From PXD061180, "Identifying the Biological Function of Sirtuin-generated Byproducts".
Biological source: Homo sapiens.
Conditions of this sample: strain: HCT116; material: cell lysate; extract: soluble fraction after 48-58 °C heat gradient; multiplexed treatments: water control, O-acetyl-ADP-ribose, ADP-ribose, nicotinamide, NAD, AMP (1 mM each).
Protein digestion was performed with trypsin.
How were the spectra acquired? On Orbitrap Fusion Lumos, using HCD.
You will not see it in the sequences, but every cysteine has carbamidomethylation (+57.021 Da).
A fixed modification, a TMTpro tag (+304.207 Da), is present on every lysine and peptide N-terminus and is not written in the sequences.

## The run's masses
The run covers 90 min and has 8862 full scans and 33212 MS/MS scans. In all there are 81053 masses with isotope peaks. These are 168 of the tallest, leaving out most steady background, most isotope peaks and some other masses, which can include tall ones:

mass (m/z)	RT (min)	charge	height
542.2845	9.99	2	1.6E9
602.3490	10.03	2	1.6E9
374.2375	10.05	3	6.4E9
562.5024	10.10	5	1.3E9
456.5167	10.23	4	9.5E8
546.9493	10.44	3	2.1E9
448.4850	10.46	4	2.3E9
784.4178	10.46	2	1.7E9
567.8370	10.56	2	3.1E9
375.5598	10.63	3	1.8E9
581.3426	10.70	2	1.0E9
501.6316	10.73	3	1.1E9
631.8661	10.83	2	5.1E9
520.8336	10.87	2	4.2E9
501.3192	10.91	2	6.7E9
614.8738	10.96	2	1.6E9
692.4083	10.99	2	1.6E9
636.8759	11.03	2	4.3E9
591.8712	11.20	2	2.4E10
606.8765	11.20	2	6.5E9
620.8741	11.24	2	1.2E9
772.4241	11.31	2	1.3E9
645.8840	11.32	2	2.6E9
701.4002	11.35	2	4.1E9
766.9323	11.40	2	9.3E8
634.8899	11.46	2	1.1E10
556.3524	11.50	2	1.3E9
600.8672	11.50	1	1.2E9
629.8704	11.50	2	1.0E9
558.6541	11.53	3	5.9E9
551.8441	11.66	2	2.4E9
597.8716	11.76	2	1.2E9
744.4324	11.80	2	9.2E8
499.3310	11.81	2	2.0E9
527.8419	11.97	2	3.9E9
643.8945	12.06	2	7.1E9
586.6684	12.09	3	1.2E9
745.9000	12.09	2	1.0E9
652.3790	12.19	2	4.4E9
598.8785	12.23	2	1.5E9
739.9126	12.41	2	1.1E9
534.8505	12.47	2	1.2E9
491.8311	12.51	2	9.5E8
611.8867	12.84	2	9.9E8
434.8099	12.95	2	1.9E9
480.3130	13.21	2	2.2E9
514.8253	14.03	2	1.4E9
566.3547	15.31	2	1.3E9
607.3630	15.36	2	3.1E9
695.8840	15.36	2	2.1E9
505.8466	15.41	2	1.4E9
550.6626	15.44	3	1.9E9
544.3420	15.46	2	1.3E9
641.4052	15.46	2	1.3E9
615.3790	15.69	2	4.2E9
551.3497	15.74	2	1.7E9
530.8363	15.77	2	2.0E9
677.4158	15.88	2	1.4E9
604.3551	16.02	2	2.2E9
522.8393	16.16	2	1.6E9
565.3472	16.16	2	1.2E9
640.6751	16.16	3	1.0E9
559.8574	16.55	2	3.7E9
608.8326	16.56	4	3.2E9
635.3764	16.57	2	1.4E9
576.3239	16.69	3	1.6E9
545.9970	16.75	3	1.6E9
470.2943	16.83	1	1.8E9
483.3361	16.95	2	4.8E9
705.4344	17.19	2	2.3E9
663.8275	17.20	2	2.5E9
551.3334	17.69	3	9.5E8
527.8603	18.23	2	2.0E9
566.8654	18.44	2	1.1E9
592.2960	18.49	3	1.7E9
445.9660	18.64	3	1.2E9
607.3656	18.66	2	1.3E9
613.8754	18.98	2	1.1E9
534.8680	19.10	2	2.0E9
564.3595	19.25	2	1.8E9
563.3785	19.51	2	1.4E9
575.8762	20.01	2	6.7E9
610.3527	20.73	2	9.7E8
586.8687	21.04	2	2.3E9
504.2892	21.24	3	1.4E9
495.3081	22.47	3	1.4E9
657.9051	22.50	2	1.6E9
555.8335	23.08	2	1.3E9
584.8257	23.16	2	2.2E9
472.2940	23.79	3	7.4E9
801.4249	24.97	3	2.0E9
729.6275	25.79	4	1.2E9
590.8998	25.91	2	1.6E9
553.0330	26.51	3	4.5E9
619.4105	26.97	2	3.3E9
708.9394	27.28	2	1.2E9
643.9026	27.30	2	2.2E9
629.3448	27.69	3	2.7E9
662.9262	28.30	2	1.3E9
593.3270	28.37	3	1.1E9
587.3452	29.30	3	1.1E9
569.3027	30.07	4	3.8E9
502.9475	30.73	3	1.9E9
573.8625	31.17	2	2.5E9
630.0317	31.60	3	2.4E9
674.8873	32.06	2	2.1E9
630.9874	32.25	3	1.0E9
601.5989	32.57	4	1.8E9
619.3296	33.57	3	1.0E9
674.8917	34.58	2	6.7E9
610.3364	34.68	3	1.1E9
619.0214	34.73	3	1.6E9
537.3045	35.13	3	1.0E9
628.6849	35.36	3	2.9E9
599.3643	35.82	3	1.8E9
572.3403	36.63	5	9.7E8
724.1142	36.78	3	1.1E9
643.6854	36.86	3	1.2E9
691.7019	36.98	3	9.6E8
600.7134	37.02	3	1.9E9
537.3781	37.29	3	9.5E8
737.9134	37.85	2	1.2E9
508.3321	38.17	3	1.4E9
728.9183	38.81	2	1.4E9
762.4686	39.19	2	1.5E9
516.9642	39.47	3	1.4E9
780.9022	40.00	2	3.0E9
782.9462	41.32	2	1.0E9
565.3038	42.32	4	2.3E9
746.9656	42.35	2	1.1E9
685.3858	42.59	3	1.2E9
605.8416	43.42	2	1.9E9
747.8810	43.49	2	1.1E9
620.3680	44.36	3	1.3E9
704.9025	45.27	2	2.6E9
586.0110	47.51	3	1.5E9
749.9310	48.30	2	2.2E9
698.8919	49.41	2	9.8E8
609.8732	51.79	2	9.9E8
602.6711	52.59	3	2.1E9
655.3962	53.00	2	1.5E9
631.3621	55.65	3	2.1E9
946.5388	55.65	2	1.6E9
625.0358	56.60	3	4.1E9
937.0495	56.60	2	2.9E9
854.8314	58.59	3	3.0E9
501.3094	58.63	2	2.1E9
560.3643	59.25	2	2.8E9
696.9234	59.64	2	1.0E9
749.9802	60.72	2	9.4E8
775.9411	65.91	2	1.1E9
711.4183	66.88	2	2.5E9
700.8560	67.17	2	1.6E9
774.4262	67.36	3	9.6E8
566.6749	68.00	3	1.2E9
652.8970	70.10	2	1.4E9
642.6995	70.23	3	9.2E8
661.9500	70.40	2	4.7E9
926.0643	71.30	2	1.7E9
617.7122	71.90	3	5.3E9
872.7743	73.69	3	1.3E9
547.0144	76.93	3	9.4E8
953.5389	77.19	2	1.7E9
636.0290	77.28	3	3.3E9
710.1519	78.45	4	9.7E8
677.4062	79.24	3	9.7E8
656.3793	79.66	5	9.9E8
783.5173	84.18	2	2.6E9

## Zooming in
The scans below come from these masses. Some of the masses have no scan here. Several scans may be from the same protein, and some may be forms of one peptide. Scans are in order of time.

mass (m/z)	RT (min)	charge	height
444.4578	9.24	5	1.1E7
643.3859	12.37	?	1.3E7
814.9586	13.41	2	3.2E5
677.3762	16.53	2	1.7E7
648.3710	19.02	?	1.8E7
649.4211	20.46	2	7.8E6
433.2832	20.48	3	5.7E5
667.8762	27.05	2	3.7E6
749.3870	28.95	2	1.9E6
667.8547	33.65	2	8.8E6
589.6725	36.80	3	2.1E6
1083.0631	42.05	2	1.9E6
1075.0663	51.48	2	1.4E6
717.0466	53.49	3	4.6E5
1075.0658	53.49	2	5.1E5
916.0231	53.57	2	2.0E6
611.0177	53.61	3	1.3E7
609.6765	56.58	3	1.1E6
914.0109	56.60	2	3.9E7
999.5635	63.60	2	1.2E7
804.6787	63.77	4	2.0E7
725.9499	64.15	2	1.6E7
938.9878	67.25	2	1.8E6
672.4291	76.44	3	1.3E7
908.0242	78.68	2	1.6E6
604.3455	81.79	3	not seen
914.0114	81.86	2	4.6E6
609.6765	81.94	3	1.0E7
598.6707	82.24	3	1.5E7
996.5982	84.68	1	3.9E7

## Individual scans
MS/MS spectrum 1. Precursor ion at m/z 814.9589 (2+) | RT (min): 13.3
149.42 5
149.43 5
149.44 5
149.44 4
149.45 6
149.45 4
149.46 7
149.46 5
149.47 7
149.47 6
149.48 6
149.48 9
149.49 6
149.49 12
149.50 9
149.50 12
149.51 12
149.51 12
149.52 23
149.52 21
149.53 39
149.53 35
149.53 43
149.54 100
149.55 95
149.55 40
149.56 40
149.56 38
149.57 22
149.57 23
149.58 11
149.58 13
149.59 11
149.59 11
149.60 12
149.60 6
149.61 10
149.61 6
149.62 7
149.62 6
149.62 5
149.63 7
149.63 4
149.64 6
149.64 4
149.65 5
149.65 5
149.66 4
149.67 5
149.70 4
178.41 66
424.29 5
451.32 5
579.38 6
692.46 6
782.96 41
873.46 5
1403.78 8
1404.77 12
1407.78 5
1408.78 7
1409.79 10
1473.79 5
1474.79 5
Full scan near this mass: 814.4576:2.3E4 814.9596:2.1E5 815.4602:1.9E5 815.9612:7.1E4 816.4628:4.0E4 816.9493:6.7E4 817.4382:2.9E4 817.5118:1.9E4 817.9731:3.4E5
Hits: no peptide assigned

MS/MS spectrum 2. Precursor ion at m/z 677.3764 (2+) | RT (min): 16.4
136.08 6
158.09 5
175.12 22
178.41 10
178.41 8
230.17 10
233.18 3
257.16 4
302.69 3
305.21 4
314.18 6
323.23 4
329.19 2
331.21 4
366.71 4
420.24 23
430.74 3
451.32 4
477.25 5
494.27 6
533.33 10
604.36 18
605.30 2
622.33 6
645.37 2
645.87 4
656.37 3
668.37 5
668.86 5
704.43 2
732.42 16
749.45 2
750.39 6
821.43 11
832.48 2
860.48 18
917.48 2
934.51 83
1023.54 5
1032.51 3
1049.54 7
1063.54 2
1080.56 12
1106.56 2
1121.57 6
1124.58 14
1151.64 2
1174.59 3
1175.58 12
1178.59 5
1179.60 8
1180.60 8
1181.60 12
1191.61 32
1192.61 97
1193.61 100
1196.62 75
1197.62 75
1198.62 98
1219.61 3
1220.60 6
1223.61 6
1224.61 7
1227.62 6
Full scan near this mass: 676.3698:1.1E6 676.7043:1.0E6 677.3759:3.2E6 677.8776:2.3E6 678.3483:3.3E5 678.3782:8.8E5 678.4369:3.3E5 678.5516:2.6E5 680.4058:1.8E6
Hits:
1) DLAQQYGVR [99%]
Ions assigned:
  175.12 y1
  331.21 y3
  494.27 y4
  622.33 y5
  750.39 y6
  821.43 y7
  934.51 y8
  420.24 b1
  533.33 b2
  604.36 b3
  732.42 b4
  860.48 b5
  1023.54 b6
  1080.56 b7
  158.09 y1-NH3
  257.16 y2-NH3
  314.18 y3-NH3
  477.25 y4-NH3
  605.30 y5-NH3
  917.48 y8-NH3
  1063.54 b7-NH3
  704.43 a4
  832.48 a5
  668.37 prec-H2O++
  668.86 prec-NH3++
  136.08 imm. Y
  305.21 cleaved tag

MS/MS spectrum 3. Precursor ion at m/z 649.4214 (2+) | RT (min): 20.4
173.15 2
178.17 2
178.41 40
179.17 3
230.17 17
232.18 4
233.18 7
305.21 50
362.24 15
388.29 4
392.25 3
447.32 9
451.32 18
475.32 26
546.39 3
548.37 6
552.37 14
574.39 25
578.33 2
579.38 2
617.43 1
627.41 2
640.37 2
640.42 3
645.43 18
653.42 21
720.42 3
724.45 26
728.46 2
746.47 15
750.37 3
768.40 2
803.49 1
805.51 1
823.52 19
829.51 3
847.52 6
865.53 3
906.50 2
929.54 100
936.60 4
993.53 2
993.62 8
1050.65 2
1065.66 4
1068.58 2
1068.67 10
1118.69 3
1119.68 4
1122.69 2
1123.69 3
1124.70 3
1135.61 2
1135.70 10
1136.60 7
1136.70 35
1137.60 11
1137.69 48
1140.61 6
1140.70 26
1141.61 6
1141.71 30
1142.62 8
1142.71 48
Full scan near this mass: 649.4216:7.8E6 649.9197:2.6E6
Hits:
1) GIVATTK [99%]
Ions assigned:
  451.32 y1
  552.37 y2
  653.42 y3
  724.45 y4
  823.52 y5
  936.60 y6
  362.24 b1
  475.32 b2
  574.39 b3
  645.43 b4
  746.47 b5
  847.52 b6
  805.51 y5-H2O
  728.46 b5-H2O
  829.51 b6-H2O
  447.32 a2
  546.39 a3
  617.43 a4
  640.42 prec-H2O++
  305.21 cleaved tag

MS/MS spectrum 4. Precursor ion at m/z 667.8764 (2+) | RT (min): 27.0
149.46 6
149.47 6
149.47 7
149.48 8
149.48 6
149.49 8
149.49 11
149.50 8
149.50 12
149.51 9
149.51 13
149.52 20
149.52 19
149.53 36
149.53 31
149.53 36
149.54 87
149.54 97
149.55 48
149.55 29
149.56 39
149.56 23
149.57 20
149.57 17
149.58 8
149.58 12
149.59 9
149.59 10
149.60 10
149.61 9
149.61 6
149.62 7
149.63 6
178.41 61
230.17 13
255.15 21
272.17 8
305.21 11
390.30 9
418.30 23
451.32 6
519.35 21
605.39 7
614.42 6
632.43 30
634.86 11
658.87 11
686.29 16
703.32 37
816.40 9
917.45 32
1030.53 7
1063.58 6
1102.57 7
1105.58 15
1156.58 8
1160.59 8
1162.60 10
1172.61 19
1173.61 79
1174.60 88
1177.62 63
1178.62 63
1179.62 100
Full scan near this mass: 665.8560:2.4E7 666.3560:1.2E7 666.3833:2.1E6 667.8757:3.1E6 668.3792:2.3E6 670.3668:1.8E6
Hits:
1) LTIPSSCPR [99%]
Ions assigned:
  272.17 y2
  703.32 y6
  816.40 y7
  917.45 y8
  418.30 b1
  519.35 b2
  632.43 b3
  1063.58 b7
  255.15 y2-NH3
  686.29 y6-NH3
  614.42 b3-H2O
  390.30 a1
  658.87 prec-H2O++
  305.21 cleaved tag

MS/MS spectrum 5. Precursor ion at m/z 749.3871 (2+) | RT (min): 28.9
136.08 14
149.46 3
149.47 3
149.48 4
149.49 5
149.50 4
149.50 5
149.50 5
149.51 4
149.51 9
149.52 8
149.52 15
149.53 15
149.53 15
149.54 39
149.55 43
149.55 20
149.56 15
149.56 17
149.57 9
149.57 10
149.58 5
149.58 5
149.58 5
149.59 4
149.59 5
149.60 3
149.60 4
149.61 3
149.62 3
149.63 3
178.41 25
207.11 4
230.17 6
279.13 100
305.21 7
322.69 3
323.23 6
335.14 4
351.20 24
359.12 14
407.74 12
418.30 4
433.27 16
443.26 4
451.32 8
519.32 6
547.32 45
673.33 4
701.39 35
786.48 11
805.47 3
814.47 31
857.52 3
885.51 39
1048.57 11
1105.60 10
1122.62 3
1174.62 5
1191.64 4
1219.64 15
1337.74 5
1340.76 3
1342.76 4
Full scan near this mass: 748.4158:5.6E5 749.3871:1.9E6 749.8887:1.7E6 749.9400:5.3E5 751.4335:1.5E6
Hits:
1) QNPGLAYGNPY [99%]
Ions assigned:
  279.13 y2
  433.27 b1
  547.32 b2
  701.39 b4
  814.47 b5
  885.51 b6
  1048.57 b7
  1105.60 b8
  1219.64 b9
  519.32 a2
  786.48 a5
  857.52 a6
  1191.64 a9
  335.14 int YGN
  136.08 imm. Y
  305.21 cleaved tag

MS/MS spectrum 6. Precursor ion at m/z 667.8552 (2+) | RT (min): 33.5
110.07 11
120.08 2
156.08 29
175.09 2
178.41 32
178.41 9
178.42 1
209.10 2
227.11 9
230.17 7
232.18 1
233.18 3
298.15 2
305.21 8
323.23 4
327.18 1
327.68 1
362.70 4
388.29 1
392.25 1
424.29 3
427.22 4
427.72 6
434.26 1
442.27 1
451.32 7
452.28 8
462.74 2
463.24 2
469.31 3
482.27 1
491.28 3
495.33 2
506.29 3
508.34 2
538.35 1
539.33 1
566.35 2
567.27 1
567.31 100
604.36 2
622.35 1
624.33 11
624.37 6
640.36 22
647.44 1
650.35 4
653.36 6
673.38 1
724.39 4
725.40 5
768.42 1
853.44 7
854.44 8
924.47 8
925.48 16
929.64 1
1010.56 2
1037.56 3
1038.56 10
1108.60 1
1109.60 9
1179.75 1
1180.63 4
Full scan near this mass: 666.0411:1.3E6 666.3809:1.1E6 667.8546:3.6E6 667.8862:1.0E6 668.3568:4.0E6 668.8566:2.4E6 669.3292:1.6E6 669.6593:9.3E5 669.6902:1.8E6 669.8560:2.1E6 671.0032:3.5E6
Hits:
1) SNFAEALAAH [99%]
Ions assigned:
  156.08 y1
  227.11 y2
  298.15 y3
  482.27 y5
  392.25 b1
  506.29 b2
  653.36 b3
  724.39 b4
  853.44 b5
  924.47 b6
  1037.56 b7
  1108.60 b8
  209.10 y2-H2O
  110.07 imm. H
  120.08 imm. F
  305.21 cleaved tag

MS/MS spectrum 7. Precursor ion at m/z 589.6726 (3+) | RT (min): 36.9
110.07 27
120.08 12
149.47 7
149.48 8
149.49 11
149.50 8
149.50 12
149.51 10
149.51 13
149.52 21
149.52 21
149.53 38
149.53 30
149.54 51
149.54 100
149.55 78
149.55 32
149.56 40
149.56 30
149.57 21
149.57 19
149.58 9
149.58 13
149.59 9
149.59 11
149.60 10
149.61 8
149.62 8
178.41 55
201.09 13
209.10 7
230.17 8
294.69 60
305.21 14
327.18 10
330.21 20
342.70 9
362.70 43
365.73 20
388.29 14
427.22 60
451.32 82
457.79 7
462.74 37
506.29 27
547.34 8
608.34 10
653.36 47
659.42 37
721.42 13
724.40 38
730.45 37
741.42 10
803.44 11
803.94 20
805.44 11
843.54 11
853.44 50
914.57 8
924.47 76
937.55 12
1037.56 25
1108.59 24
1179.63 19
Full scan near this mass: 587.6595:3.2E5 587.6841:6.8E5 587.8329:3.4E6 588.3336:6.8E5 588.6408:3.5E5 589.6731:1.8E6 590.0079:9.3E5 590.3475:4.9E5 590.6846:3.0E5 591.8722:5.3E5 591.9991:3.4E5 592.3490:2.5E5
Relative to scan 6, this peptide measures about 432.30 Da heavier. Shared peaks include that scan's b2, b3, b4, b5, b6, b7 and b8. Moved by the same mass: scan 6's y2 to 659.42 (y3 here), y3 to 730.45 (y4 here), y5 to 914.57 (y6 here).
Hits:
1) SNFAEALAAHK [99%]
Ions assigned:
  451.32 y1
  294.69 y2++
  659.42 y3
  330.21 y3++
  730.45 y4
  365.73 y4++
  843.54 y5
  914.57 y6
  457.79 y6++
  506.29 b2
  653.36 b3
  724.40 b4
  853.44 b5
  924.47 b6
  1037.56 b7
  1108.59 b8
  1179.63 b9
  110.07 imm. H
  120.08 imm. F
  305.21 cleaved tag

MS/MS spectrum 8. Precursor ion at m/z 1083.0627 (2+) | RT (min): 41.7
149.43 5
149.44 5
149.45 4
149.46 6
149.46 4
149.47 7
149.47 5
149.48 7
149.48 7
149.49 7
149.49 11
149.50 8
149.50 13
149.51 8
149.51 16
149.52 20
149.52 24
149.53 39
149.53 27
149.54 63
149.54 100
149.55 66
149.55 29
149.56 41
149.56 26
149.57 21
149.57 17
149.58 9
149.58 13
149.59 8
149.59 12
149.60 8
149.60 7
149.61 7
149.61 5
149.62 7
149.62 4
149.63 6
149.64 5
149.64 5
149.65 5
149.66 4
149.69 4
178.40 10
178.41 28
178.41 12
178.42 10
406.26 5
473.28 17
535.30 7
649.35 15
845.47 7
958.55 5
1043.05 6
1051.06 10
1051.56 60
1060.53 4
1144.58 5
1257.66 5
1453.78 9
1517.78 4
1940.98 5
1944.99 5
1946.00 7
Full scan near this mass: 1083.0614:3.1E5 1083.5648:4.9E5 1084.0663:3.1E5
Hits:
1) TENPVIM(ox)GLSSQN(deam)GQLR [75%]
2) TENPVIM(ox)GLSSQ(deam)NGQLR [5%]
Positional isomers that this scan does not fully resolve.
Ions assigned for the leading candidate:
  473.28 y4
  1060.53 y10
  406.26 b1
  535.30 b2
  649.35 b3
  845.47 b5
  958.55 b6
  1051.06 prec-CH4SO++

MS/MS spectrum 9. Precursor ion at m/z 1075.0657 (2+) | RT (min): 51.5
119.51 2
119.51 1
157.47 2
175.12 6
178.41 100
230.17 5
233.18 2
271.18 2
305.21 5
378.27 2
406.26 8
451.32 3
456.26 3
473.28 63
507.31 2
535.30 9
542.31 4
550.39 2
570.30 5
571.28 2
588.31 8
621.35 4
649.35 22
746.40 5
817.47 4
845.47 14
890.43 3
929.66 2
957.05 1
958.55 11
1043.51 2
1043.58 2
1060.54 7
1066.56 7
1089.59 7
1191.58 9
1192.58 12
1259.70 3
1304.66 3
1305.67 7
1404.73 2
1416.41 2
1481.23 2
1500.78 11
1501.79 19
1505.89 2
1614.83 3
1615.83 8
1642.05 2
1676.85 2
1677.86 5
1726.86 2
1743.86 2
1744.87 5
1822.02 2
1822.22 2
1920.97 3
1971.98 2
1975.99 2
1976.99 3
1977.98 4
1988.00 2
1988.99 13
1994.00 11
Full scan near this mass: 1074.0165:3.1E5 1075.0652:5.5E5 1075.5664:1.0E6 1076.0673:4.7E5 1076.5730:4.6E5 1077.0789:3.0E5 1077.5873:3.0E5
Hits:
1) TENPVIMGLSSQN(deam)GQLR [99%]
Ions assigned:
  175.12 y1
  473.28 y4
  588.31 y5
  890.43 y8
  1060.54 y10
  1191.58 y11
  1304.66 y12
  1500.78 y14
  1614.83 y15
  1743.86 y16
  406.26 b1
  535.30 b2
  649.35 b3
  746.40 b4
  845.47 b5
  958.55 b6
  1089.59 b7
  1259.70 b9
  1676.85 b13
  271.18 y2-NH3
  456.26 y4-NH3
  571.28 y5-NH3
  1043.51 y10-NH3
  378.27 a1
  507.31 a2
  621.35 a3
  817.47 a5
  1066.56 prec-NH3++
  305.21 cleaved tag
  1192.58 y11 iso1
  1501.79 y14 iso1

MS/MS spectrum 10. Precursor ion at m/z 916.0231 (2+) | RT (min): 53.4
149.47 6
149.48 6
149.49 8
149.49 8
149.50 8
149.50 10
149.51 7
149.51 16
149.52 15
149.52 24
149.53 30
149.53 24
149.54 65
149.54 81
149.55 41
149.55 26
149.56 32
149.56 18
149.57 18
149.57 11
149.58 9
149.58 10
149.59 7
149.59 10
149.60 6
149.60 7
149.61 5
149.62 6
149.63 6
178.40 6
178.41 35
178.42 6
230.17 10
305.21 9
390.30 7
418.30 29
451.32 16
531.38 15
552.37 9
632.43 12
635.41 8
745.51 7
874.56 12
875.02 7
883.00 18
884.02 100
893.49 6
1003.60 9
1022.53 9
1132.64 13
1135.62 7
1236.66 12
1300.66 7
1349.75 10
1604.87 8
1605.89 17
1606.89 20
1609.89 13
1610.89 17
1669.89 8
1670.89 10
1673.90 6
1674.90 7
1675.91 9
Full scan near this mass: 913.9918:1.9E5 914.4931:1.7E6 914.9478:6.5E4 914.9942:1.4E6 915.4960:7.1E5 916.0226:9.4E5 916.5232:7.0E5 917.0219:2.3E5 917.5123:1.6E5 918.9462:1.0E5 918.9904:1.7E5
Hits:
1) LITLEEEM(ox)TK [90%]
Ions assigned:
  451.32 y1
  552.37 y2
  1300.66 y8
  418.30 b1
  531.38 b2
  632.43 b3
  745.51 b4
  874.56 b5
  1003.60 b6
  1132.64 b7
  635.41 y3-CH4SO
  893.49 y5-CH4SO
  1022.53 y6-CH4SO
  1135.62 y7-CH4SO
  1236.66 y8-CH4SO
  1349.75 y9-CH4SO
  390.30 a1
  884.02 prec-CH4SO++
  305.21 cleaved tag

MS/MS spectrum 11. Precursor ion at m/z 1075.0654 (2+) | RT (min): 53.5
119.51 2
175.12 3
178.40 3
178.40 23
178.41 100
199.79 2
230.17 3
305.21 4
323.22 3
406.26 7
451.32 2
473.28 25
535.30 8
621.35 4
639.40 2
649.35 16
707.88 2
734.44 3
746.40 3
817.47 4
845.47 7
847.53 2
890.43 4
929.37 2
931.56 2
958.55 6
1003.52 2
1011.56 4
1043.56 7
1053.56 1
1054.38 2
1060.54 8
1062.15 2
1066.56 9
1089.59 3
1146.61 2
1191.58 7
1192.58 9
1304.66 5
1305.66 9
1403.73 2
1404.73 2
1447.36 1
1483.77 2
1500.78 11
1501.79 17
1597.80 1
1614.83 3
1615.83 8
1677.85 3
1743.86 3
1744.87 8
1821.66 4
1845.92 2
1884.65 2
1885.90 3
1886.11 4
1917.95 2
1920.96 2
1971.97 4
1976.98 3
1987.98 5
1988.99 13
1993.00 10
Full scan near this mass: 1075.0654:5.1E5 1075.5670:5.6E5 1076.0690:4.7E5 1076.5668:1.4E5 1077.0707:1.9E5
The same precursor as scan 9, but 2 min later. The peaks in common include that scan's y4, y8, y10, y11, y12, y14, y15 and y16.
Hits:
1) TENPVIMGLSSQN(deam)GQLR [95%]
Ions assigned:
  175.12 y1
  473.28 y4
  890.43 y8
  1003.52 y9
  1060.54 y10
  1191.58 y11
  1304.66 y12
  1403.73 y13
  1500.78 y14
  1614.83 y15
  1743.86 y16
  406.26 b1
  535.30 b2
  649.35 b3
  746.40 b4
  845.47 b5
  958.55 b6
  1089.59 b7
  1146.61 b8
  1483.77 y14-NH3
  1597.80 y15-NH3
  621.35 a3
  817.47 a5
  1066.56 prec-NH3++
  305.21 cleaved tag
  1192.58 y11 iso1
  1404.73 y13 iso1
  1501.79 y14 iso1

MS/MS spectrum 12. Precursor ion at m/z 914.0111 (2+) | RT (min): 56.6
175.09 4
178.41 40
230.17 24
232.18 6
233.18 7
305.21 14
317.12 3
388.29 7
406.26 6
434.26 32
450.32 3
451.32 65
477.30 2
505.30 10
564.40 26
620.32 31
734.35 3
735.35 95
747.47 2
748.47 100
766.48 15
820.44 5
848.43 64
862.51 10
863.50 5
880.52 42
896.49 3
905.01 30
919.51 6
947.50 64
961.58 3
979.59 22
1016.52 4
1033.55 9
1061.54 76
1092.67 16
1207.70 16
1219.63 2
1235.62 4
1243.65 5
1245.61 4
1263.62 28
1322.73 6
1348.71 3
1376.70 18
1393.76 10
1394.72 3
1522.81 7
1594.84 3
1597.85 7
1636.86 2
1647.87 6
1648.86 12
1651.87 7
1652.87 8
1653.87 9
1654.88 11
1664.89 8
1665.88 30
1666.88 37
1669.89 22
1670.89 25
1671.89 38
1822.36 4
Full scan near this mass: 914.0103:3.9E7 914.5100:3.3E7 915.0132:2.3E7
Hits:
1) EADDIVNW(ox)LK [90%]
Ions assigned:
  451.32 y1
  564.40 y2
  766.48 y3
  880.52 y4
  979.59 y5
  1092.67 y6
  1207.70 y7
  1322.73 y8
  1393.76 y9
  434.26 b1
  505.30 b2
  620.32 b3
  735.35 b4
  848.43 b5
  947.50 b6
  1061.54 b7
  1263.62 b8
  1376.70 b9
  748.47 y3-H2O
  862.51 y4-H2O
  863.50 y4-NH3
  1245.61 b8-H2O
  406.26 a1
  477.30 a2
  820.44 a5
  919.51 a6
  1033.55 a7
  1235.62 a8
  1348.71 a9
  905.01 prec-H2O++
  317.12 int NW(ox)
  305.21 cleaved tag

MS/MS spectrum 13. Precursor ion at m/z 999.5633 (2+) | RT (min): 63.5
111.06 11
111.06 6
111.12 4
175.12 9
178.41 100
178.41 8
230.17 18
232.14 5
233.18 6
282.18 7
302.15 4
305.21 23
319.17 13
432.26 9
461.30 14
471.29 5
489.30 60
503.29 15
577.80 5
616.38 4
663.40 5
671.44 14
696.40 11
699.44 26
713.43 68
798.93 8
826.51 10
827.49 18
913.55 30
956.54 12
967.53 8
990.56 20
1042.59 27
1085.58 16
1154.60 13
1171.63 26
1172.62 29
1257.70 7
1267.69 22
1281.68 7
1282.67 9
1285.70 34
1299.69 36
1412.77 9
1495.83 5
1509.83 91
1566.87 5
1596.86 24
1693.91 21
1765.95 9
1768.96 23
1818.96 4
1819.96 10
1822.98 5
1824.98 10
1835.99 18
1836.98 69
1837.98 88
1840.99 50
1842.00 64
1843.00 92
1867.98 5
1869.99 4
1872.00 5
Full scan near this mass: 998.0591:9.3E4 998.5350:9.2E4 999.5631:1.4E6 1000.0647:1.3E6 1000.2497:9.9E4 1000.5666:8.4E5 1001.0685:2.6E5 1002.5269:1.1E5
Hits:
1) PSPIQEESIPIALSGR [99%]
Ions assigned:
  175.12 y1
  232.14 y2
  319.17 y3
  432.26 y4
  503.29 y5
  616.38 y6
  713.43 y7
  826.51 y8
  913.55 y9
  1042.59 y10
  1171.63 y11
  1299.69 y12
  1412.77 y13
  1509.83 y14
  1596.86 y15
  798.93 y15++
  489.30 b2
  699.44 b4
  827.49 b5
  956.54 b6
  1085.58 b7
  1172.62 b8
  1285.70 b9
  1495.83 b11
  1566.87 b12
  302.15 y3-NH3
  696.40 y7-NH3
  577.80 y11-NH3++
  1281.68 y12-H2O
  1282.67 y12-NH3
  471.29 b2-H2O
  1154.60 b8-H2O
  1267.69 b9-H2O
  461.30 a2
  671.44 a4
  1257.70 a9
  990.56 prec-H2O++
  282.18 int PIA
  305.21 cleaved tag

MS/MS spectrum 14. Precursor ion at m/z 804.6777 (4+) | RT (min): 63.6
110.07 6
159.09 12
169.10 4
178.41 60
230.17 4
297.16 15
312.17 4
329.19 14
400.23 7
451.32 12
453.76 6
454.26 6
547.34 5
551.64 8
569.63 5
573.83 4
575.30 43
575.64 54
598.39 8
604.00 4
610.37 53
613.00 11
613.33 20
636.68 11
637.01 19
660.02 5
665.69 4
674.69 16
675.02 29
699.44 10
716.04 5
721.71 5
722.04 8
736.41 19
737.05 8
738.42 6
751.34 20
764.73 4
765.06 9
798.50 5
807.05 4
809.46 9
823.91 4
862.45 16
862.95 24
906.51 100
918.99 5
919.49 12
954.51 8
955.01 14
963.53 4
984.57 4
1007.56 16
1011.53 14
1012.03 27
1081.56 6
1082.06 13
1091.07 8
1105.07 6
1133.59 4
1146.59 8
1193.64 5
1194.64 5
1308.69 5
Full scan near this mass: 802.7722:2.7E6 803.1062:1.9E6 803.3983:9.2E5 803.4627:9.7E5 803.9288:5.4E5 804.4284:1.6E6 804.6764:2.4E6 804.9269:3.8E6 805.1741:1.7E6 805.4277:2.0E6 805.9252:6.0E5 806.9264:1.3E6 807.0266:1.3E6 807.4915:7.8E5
Hits:
1) LEQEVSRPIDHDLANWTPAQPLAPGR isolated at M+1 [55%]
2) LEQEVSRPIDHDLAN(deam)WTPAQPLAPGR [30%]
The extra dalton could be deamidation or an isotope peak.
Ions assigned for the leading candidate:
  329.19 y3
  400.23 y4
  610.37 y6
  738.42 y7
  809.46 y8
  906.51 y9
  453.76 y9++
  1007.56 y10
  1193.64 y11
  547.34 b2
  573.83 b7++
  736.41 b10++
  862.45 b12++
  575.30 b12+++
  918.99 b13++
  613.00 b13+++
  954.51 b14++
  636.68 b14+++
  1011.53 b15++
  674.69 b15+++
  312.17 y3-NH3
  1146.59 b17-NH3++
  169.10 int PA
  297.16 int PAQ
  110.07 imm. H
  159.09 imm. W
  454.26 y9++ iso1
  575.64 b12+++ iso1
  613.33 b13+++ iso1
  637.01 b14+++ iso1
  675.02 b15+++ iso1
  862.95 b12++ iso1
  919.49 b13++ iso1
  955.01 b14++ iso1
  1012.03 b15++ iso1
  1194.64 y11 iso1

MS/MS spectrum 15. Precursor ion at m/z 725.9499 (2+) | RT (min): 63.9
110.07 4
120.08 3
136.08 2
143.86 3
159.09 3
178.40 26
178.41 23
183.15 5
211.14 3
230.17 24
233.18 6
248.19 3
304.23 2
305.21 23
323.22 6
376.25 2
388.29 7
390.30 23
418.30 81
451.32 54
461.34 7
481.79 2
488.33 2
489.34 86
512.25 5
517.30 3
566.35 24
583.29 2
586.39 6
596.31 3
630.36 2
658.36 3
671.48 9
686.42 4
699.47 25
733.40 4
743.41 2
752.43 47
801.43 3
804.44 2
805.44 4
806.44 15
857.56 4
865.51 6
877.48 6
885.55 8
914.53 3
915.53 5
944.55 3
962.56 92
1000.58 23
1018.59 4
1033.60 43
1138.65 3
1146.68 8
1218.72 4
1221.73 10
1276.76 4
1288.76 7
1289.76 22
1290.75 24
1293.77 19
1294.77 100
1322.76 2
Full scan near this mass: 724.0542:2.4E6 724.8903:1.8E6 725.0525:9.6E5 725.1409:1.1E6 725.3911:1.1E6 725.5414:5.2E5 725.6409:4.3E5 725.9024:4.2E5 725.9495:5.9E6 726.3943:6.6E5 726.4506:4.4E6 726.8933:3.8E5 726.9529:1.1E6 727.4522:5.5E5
Hits:
1) LAPIWDK [99%]
Ions assigned:
  451.32 y1
  566.35 y2
  752.43 y3
  865.51 y4
  962.56 y5
  481.79 y5++
  1033.60 y6
  517.30 y6++
  418.30 b1
  489.34 b2
  586.39 b3
  699.47 b4
  885.55 b5
  1000.58 b6
  944.55 y5-H2O
  390.30 a1
  461.34 a2
  671.48 a4
  857.56 a5
  183.15 int PI-CO
  211.14 int PI
  512.25 int PIWD
  159.09 imm. W
  305.21 cleaved tag

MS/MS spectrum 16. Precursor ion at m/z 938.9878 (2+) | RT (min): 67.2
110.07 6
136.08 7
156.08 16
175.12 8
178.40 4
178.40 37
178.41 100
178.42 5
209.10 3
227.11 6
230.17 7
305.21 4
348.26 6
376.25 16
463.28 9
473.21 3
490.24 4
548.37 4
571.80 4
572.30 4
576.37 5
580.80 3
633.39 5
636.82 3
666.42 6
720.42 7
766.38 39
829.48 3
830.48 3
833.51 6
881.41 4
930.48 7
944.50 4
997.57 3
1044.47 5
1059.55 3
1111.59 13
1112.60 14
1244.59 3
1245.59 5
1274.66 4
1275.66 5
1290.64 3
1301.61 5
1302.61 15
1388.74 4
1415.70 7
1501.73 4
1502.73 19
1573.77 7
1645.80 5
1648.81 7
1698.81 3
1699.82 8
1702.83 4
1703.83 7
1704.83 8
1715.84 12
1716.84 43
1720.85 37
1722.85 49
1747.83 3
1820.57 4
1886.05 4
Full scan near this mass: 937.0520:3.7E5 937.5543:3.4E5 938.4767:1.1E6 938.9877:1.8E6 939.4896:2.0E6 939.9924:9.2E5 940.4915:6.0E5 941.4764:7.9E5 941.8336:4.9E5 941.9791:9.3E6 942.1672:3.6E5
Hits:
1) ASLGSLYDYINSNR [99%]
Ions assigned:
  175.12 y1
  490.24 y4
  766.38 y6
  881.41 y7
  1044.47 y8
  1244.59 y10
  1301.61 y11
  1501.73 y13
  376.25 b1
  463.28 b2
  576.37 b3
  633.39 b4
  720.42 b5
  833.51 b6
  1111.59 b8
  1274.66 b9
  473.21 y4-NH3
  348.26 a1
  548.37 a3
  930.48 prec-NH3++
  136.08 imm. Y
  305.21 cleaved tag
  1112.60 b8 iso1
  1275.66 b9 iso1

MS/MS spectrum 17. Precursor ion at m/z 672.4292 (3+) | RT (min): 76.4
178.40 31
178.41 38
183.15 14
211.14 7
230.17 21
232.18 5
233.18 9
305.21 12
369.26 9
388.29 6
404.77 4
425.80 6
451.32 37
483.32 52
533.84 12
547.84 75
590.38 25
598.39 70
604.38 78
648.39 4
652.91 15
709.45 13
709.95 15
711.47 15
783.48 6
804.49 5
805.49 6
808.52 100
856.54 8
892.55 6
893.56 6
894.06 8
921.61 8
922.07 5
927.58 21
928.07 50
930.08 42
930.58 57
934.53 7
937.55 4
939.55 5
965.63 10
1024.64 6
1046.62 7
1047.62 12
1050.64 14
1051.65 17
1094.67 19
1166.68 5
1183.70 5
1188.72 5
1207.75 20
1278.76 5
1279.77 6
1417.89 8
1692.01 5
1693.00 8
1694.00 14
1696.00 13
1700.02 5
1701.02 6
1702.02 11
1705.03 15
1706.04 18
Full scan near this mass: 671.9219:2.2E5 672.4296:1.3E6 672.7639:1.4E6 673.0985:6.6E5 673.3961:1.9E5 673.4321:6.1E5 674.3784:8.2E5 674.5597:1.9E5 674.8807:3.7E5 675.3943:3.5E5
Hits:
1) KLDELPIFK [99%]
Ions assigned:
  451.32 y1
  598.39 y2
  711.47 y3
  808.52 y4
  404.77 y4++
  921.61 y5
  1278.76 y8
  369.26 b1++
  425.80 b2++
  965.63 b3
  483.32 b3++
  1094.67 b4
  547.84 b4++
  1207.75 b5
  604.38 b5++
  652.91 b6++
  1417.89 b7
  709.45 b7++
  183.15 int LP-CO
  211.14 int LP
  305.21 cleaved tag
  709.95 b7++ iso1
  1279.77 y8 iso1

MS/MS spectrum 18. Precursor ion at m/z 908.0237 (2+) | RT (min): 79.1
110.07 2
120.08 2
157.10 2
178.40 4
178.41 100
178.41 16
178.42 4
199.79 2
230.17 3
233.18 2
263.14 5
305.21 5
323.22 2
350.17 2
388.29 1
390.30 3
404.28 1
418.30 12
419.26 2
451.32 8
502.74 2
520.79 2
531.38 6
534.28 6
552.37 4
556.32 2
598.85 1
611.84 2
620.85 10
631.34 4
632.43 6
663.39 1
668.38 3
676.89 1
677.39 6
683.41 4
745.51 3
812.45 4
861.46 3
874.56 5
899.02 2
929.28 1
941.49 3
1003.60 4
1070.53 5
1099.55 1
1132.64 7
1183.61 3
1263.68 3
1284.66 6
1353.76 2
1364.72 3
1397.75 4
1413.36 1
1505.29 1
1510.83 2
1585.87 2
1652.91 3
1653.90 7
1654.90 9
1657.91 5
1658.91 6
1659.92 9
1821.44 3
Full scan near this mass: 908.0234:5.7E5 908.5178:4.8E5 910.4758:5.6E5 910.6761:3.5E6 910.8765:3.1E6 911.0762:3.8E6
Relative to scan 10, the neutral mass is about 16.00 Da lighter. Recurring here: scan 10's b2, b3, b4, b5, b6, b7, y1 and y2. Moved by the same mass: scan 10's y8 to 1284.66.
Hits:
1) LITLEEEMTK [99%]
Ions assigned:
  451.32 y1
  552.37 y2
  683.41 y3
  812.45 y4
  941.49 y5
  1070.53 y6
  1183.61 y7
  1284.66 y8
  1397.75 y9
  418.30 b1
  531.38 b2
  632.43 b3
  745.51 b4
  874.56 b5
  1003.60 b6
  1132.64 b7
  1263.68 b8
  1364.72 b9
  390.30 a1
  899.02 prec-H2O++
  305.21 cleaved tag

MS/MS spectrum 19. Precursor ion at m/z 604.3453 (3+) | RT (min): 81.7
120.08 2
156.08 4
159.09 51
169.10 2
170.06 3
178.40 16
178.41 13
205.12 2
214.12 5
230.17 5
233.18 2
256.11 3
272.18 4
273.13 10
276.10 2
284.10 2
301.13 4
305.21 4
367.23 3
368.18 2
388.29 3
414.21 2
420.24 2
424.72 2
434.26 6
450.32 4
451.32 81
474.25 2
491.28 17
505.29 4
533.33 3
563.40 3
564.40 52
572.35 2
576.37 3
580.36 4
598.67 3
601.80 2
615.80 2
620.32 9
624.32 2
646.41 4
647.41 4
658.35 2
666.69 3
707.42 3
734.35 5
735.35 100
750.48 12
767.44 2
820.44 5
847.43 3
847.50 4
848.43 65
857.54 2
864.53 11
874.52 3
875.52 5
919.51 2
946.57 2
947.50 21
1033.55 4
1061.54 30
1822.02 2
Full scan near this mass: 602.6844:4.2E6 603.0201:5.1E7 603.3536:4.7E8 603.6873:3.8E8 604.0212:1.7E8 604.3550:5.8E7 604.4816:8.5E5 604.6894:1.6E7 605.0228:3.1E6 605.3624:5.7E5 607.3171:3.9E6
Relative to scan 12, the neutral mass is about 15.99 Da lighter. Shared peaks include scan 12's b2, b3, b4, b5, b6, b7, y1 and y2. Moved by the same mass: scan 12's y3 to 750.48, y4 to 864.53.
Hits:
1) EADDIVNWLK [99%]
Ions assigned:
  451.32 y1
  564.40 y2
  750.48 y3
  864.53 y4
  434.26 b1
  505.29 b2
  620.32 b3
  735.35 b4
  848.43 b5
  947.50 b6
  1061.54 b7
  367.23 y3-NH3++
  847.50 y4-NH3
  946.57 y5-NH3
  820.44 a5
  919.51 a6
  1033.55 a7
  598.67 prec-NH3+++
  214.12 int VN
  273.13 int NW-CO
  301.13 int NW
  414.21 int NWL
  159.09 imm. W
  305.21 cleaved tag

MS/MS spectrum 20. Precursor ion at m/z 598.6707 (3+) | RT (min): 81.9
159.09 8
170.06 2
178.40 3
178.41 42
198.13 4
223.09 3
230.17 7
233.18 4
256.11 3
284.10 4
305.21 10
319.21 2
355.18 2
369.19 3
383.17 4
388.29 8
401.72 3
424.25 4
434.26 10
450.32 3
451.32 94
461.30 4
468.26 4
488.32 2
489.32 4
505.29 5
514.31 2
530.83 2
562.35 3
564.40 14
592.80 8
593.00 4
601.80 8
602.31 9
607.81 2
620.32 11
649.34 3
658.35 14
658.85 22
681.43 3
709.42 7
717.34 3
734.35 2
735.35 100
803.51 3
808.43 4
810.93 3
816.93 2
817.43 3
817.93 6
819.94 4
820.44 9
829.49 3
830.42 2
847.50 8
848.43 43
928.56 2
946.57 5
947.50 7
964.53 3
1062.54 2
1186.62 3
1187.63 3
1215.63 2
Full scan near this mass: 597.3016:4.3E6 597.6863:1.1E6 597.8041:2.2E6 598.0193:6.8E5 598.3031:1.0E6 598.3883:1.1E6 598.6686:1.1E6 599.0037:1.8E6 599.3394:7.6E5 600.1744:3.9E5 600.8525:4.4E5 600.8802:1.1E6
Against scan 19, this peptide measures about 17.02 Da lighter. Shared peaks include that scan's b1, b2, b3, b4, b5, b6, y1 and y2. Shifted by that mass: that scan's y4 to 847.50.
Hits:
1) EADDIVN(-nh3)WLK [75%]
Ions assigned:
  451.32 y1
  564.40 y2
  847.50 y4
  424.25 y4++
  946.57 y5
  434.26 b1
  505.29 b2
  620.32 b3
  735.35 b4
  848.43 b5
  947.50 b6
  829.49 y4-H2O
  602.31 b3-H2O
  717.34 b4-H2O
  830.42 b5-H2O
  820.44 a5
  256.11 int N(-nh3)W-CO
  284.10 int N(-nh3)W
  383.17 int VN(-nh3)W
  159.09 imm. W
  305.21 cleaved tag

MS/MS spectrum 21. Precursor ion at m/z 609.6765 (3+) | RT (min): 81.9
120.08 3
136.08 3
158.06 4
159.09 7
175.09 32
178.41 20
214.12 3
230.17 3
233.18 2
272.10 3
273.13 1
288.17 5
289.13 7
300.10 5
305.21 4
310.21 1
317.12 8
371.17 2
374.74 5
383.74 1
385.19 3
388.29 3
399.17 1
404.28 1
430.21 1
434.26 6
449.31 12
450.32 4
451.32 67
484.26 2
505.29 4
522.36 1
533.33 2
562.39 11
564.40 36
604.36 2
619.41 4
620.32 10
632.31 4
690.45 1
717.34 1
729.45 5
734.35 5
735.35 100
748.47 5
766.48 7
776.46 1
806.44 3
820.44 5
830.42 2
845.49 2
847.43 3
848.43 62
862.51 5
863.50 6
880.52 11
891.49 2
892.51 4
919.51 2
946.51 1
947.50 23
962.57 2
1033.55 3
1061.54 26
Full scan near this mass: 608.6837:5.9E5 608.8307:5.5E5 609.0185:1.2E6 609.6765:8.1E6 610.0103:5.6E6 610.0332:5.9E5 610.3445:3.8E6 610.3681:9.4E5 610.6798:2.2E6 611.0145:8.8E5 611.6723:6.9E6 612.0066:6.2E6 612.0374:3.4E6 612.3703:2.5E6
The same neutral mass as scan 12, in a different charge state, but 25 min later. Recurring here: that scan's b4, b5, b6, b7, y1, y2, y3 and y4.
Hits:
1) EADDIVNW(ox)LK [90%]
Ions assigned:
  451.32 y1
  564.40 y2
  766.48 y3
  383.74 y3++
  880.52 y4
  434.26 b1
  505.29 b2
  620.32 b3
  735.35 b4
  848.43 b5
  947.50 b6
  1061.54 b7
  748.47 y3-H2O
  862.51 y4-H2O
  863.50 y4-NH3
  962.57 y5-NH3
  717.34 b4-H2O
  830.42 b5-H2O
  820.44 a5
  919.51 a6
  1033.55 a7
  214.12 int VN
  289.13 int NW(ox)-CO
  317.12 int NW(ox)
  430.21 int NW(ox)L
  159.09 imm. W
  305.21 cleaved tag

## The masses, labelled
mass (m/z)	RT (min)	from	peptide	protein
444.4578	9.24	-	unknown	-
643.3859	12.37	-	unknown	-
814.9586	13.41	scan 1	unknown	-
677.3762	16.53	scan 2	DLAQQYGVR	P4HB
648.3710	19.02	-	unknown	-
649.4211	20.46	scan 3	GIVATTK	BCAR1
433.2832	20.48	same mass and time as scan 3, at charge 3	GIVATTK	BCAR1
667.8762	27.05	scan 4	LTIPSSCPR	MAP3K20
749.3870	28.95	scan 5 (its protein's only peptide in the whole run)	QNPGLAYGNPY	CALCOCO2 (rests on one peptide)
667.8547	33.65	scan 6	SNFAEALAAH	P4HB
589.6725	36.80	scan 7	SNFAEALAAHK	P4HB
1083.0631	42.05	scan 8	TENPVIM(ox)GLSSQN(deam)GQLR (uncertain)	DDX6, if the peptide is right
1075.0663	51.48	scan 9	TENPVIMGLSSQN(deam)GQLR	DDX6
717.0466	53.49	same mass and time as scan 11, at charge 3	TENPVIMGLSSQN(deam)GQLR	DDX6
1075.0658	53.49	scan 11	TENPVIMGLSSQN(deam)GQLR	DDX6
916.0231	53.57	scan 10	LITLEEEM(ox)TK	P4HB
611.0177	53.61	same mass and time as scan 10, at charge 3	LITLEEEM(ox)TK	P4HB
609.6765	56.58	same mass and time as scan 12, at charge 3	EADDIVNW(ox)LK	P4HB
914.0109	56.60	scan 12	EADDIVNW(ox)LK	P4HB
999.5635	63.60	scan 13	PSPIQEESIPIALSGR	DDX6
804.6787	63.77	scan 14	LEQEVSRPIDHDLANWTPAQPLAPGR isolated at M+1 (uncertain)	BCAR1
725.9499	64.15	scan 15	LAPIWDK	P4HB
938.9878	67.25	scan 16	ASLGSLYDYINSNR	MAP3K20
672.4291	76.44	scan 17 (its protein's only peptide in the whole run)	KLDELPIFK	SETD2 (rests on one peptide)
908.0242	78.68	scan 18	LITLEEEMTK	P4HB
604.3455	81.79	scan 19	EADDIVNWLK	P4HB
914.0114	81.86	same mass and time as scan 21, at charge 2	EADDIVNW(ox)LK	P4HB
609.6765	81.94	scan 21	EADDIVNW(ox)LK	P4HB
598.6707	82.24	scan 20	EADDIVN(-nh3)WLK (uncertain)	P4HB, if the peptide is right
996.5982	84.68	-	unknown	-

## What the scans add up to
- Scans 2, 6, 7, 10, 12, 15, 18, 19 and 21: 6 peptides of Protein disulfide-isomerase (P4HB, P07237). These scans cover residues 32-42, 89-97, 121-130, 317-326 and 403-409 of its 508 residues. Scan 20 may belong here too.
- Scans 3 and 14: 2 peptides of Breast cancer anti-estrogen resistance protein 1 (BCAR1, P56945). These scans cover residues 707-732 and 825-831 of its 870 residues.
- Scans 4 and 16: 2 peptides of Mitogen-activated protein kinase kinase kinase 20 (MAP3K20, Q9NYL2). These scans cover residues 85-98 and 225-233 of its 800 residues.
- Scans 9, 11 and 13: 2 peptides of Probable ATP-dependent RNA helicase DDX6 (DDX6, P26196). These scans cover residues 6-22 and 119-134 of its 483 residues. Scan 8 may belong here too.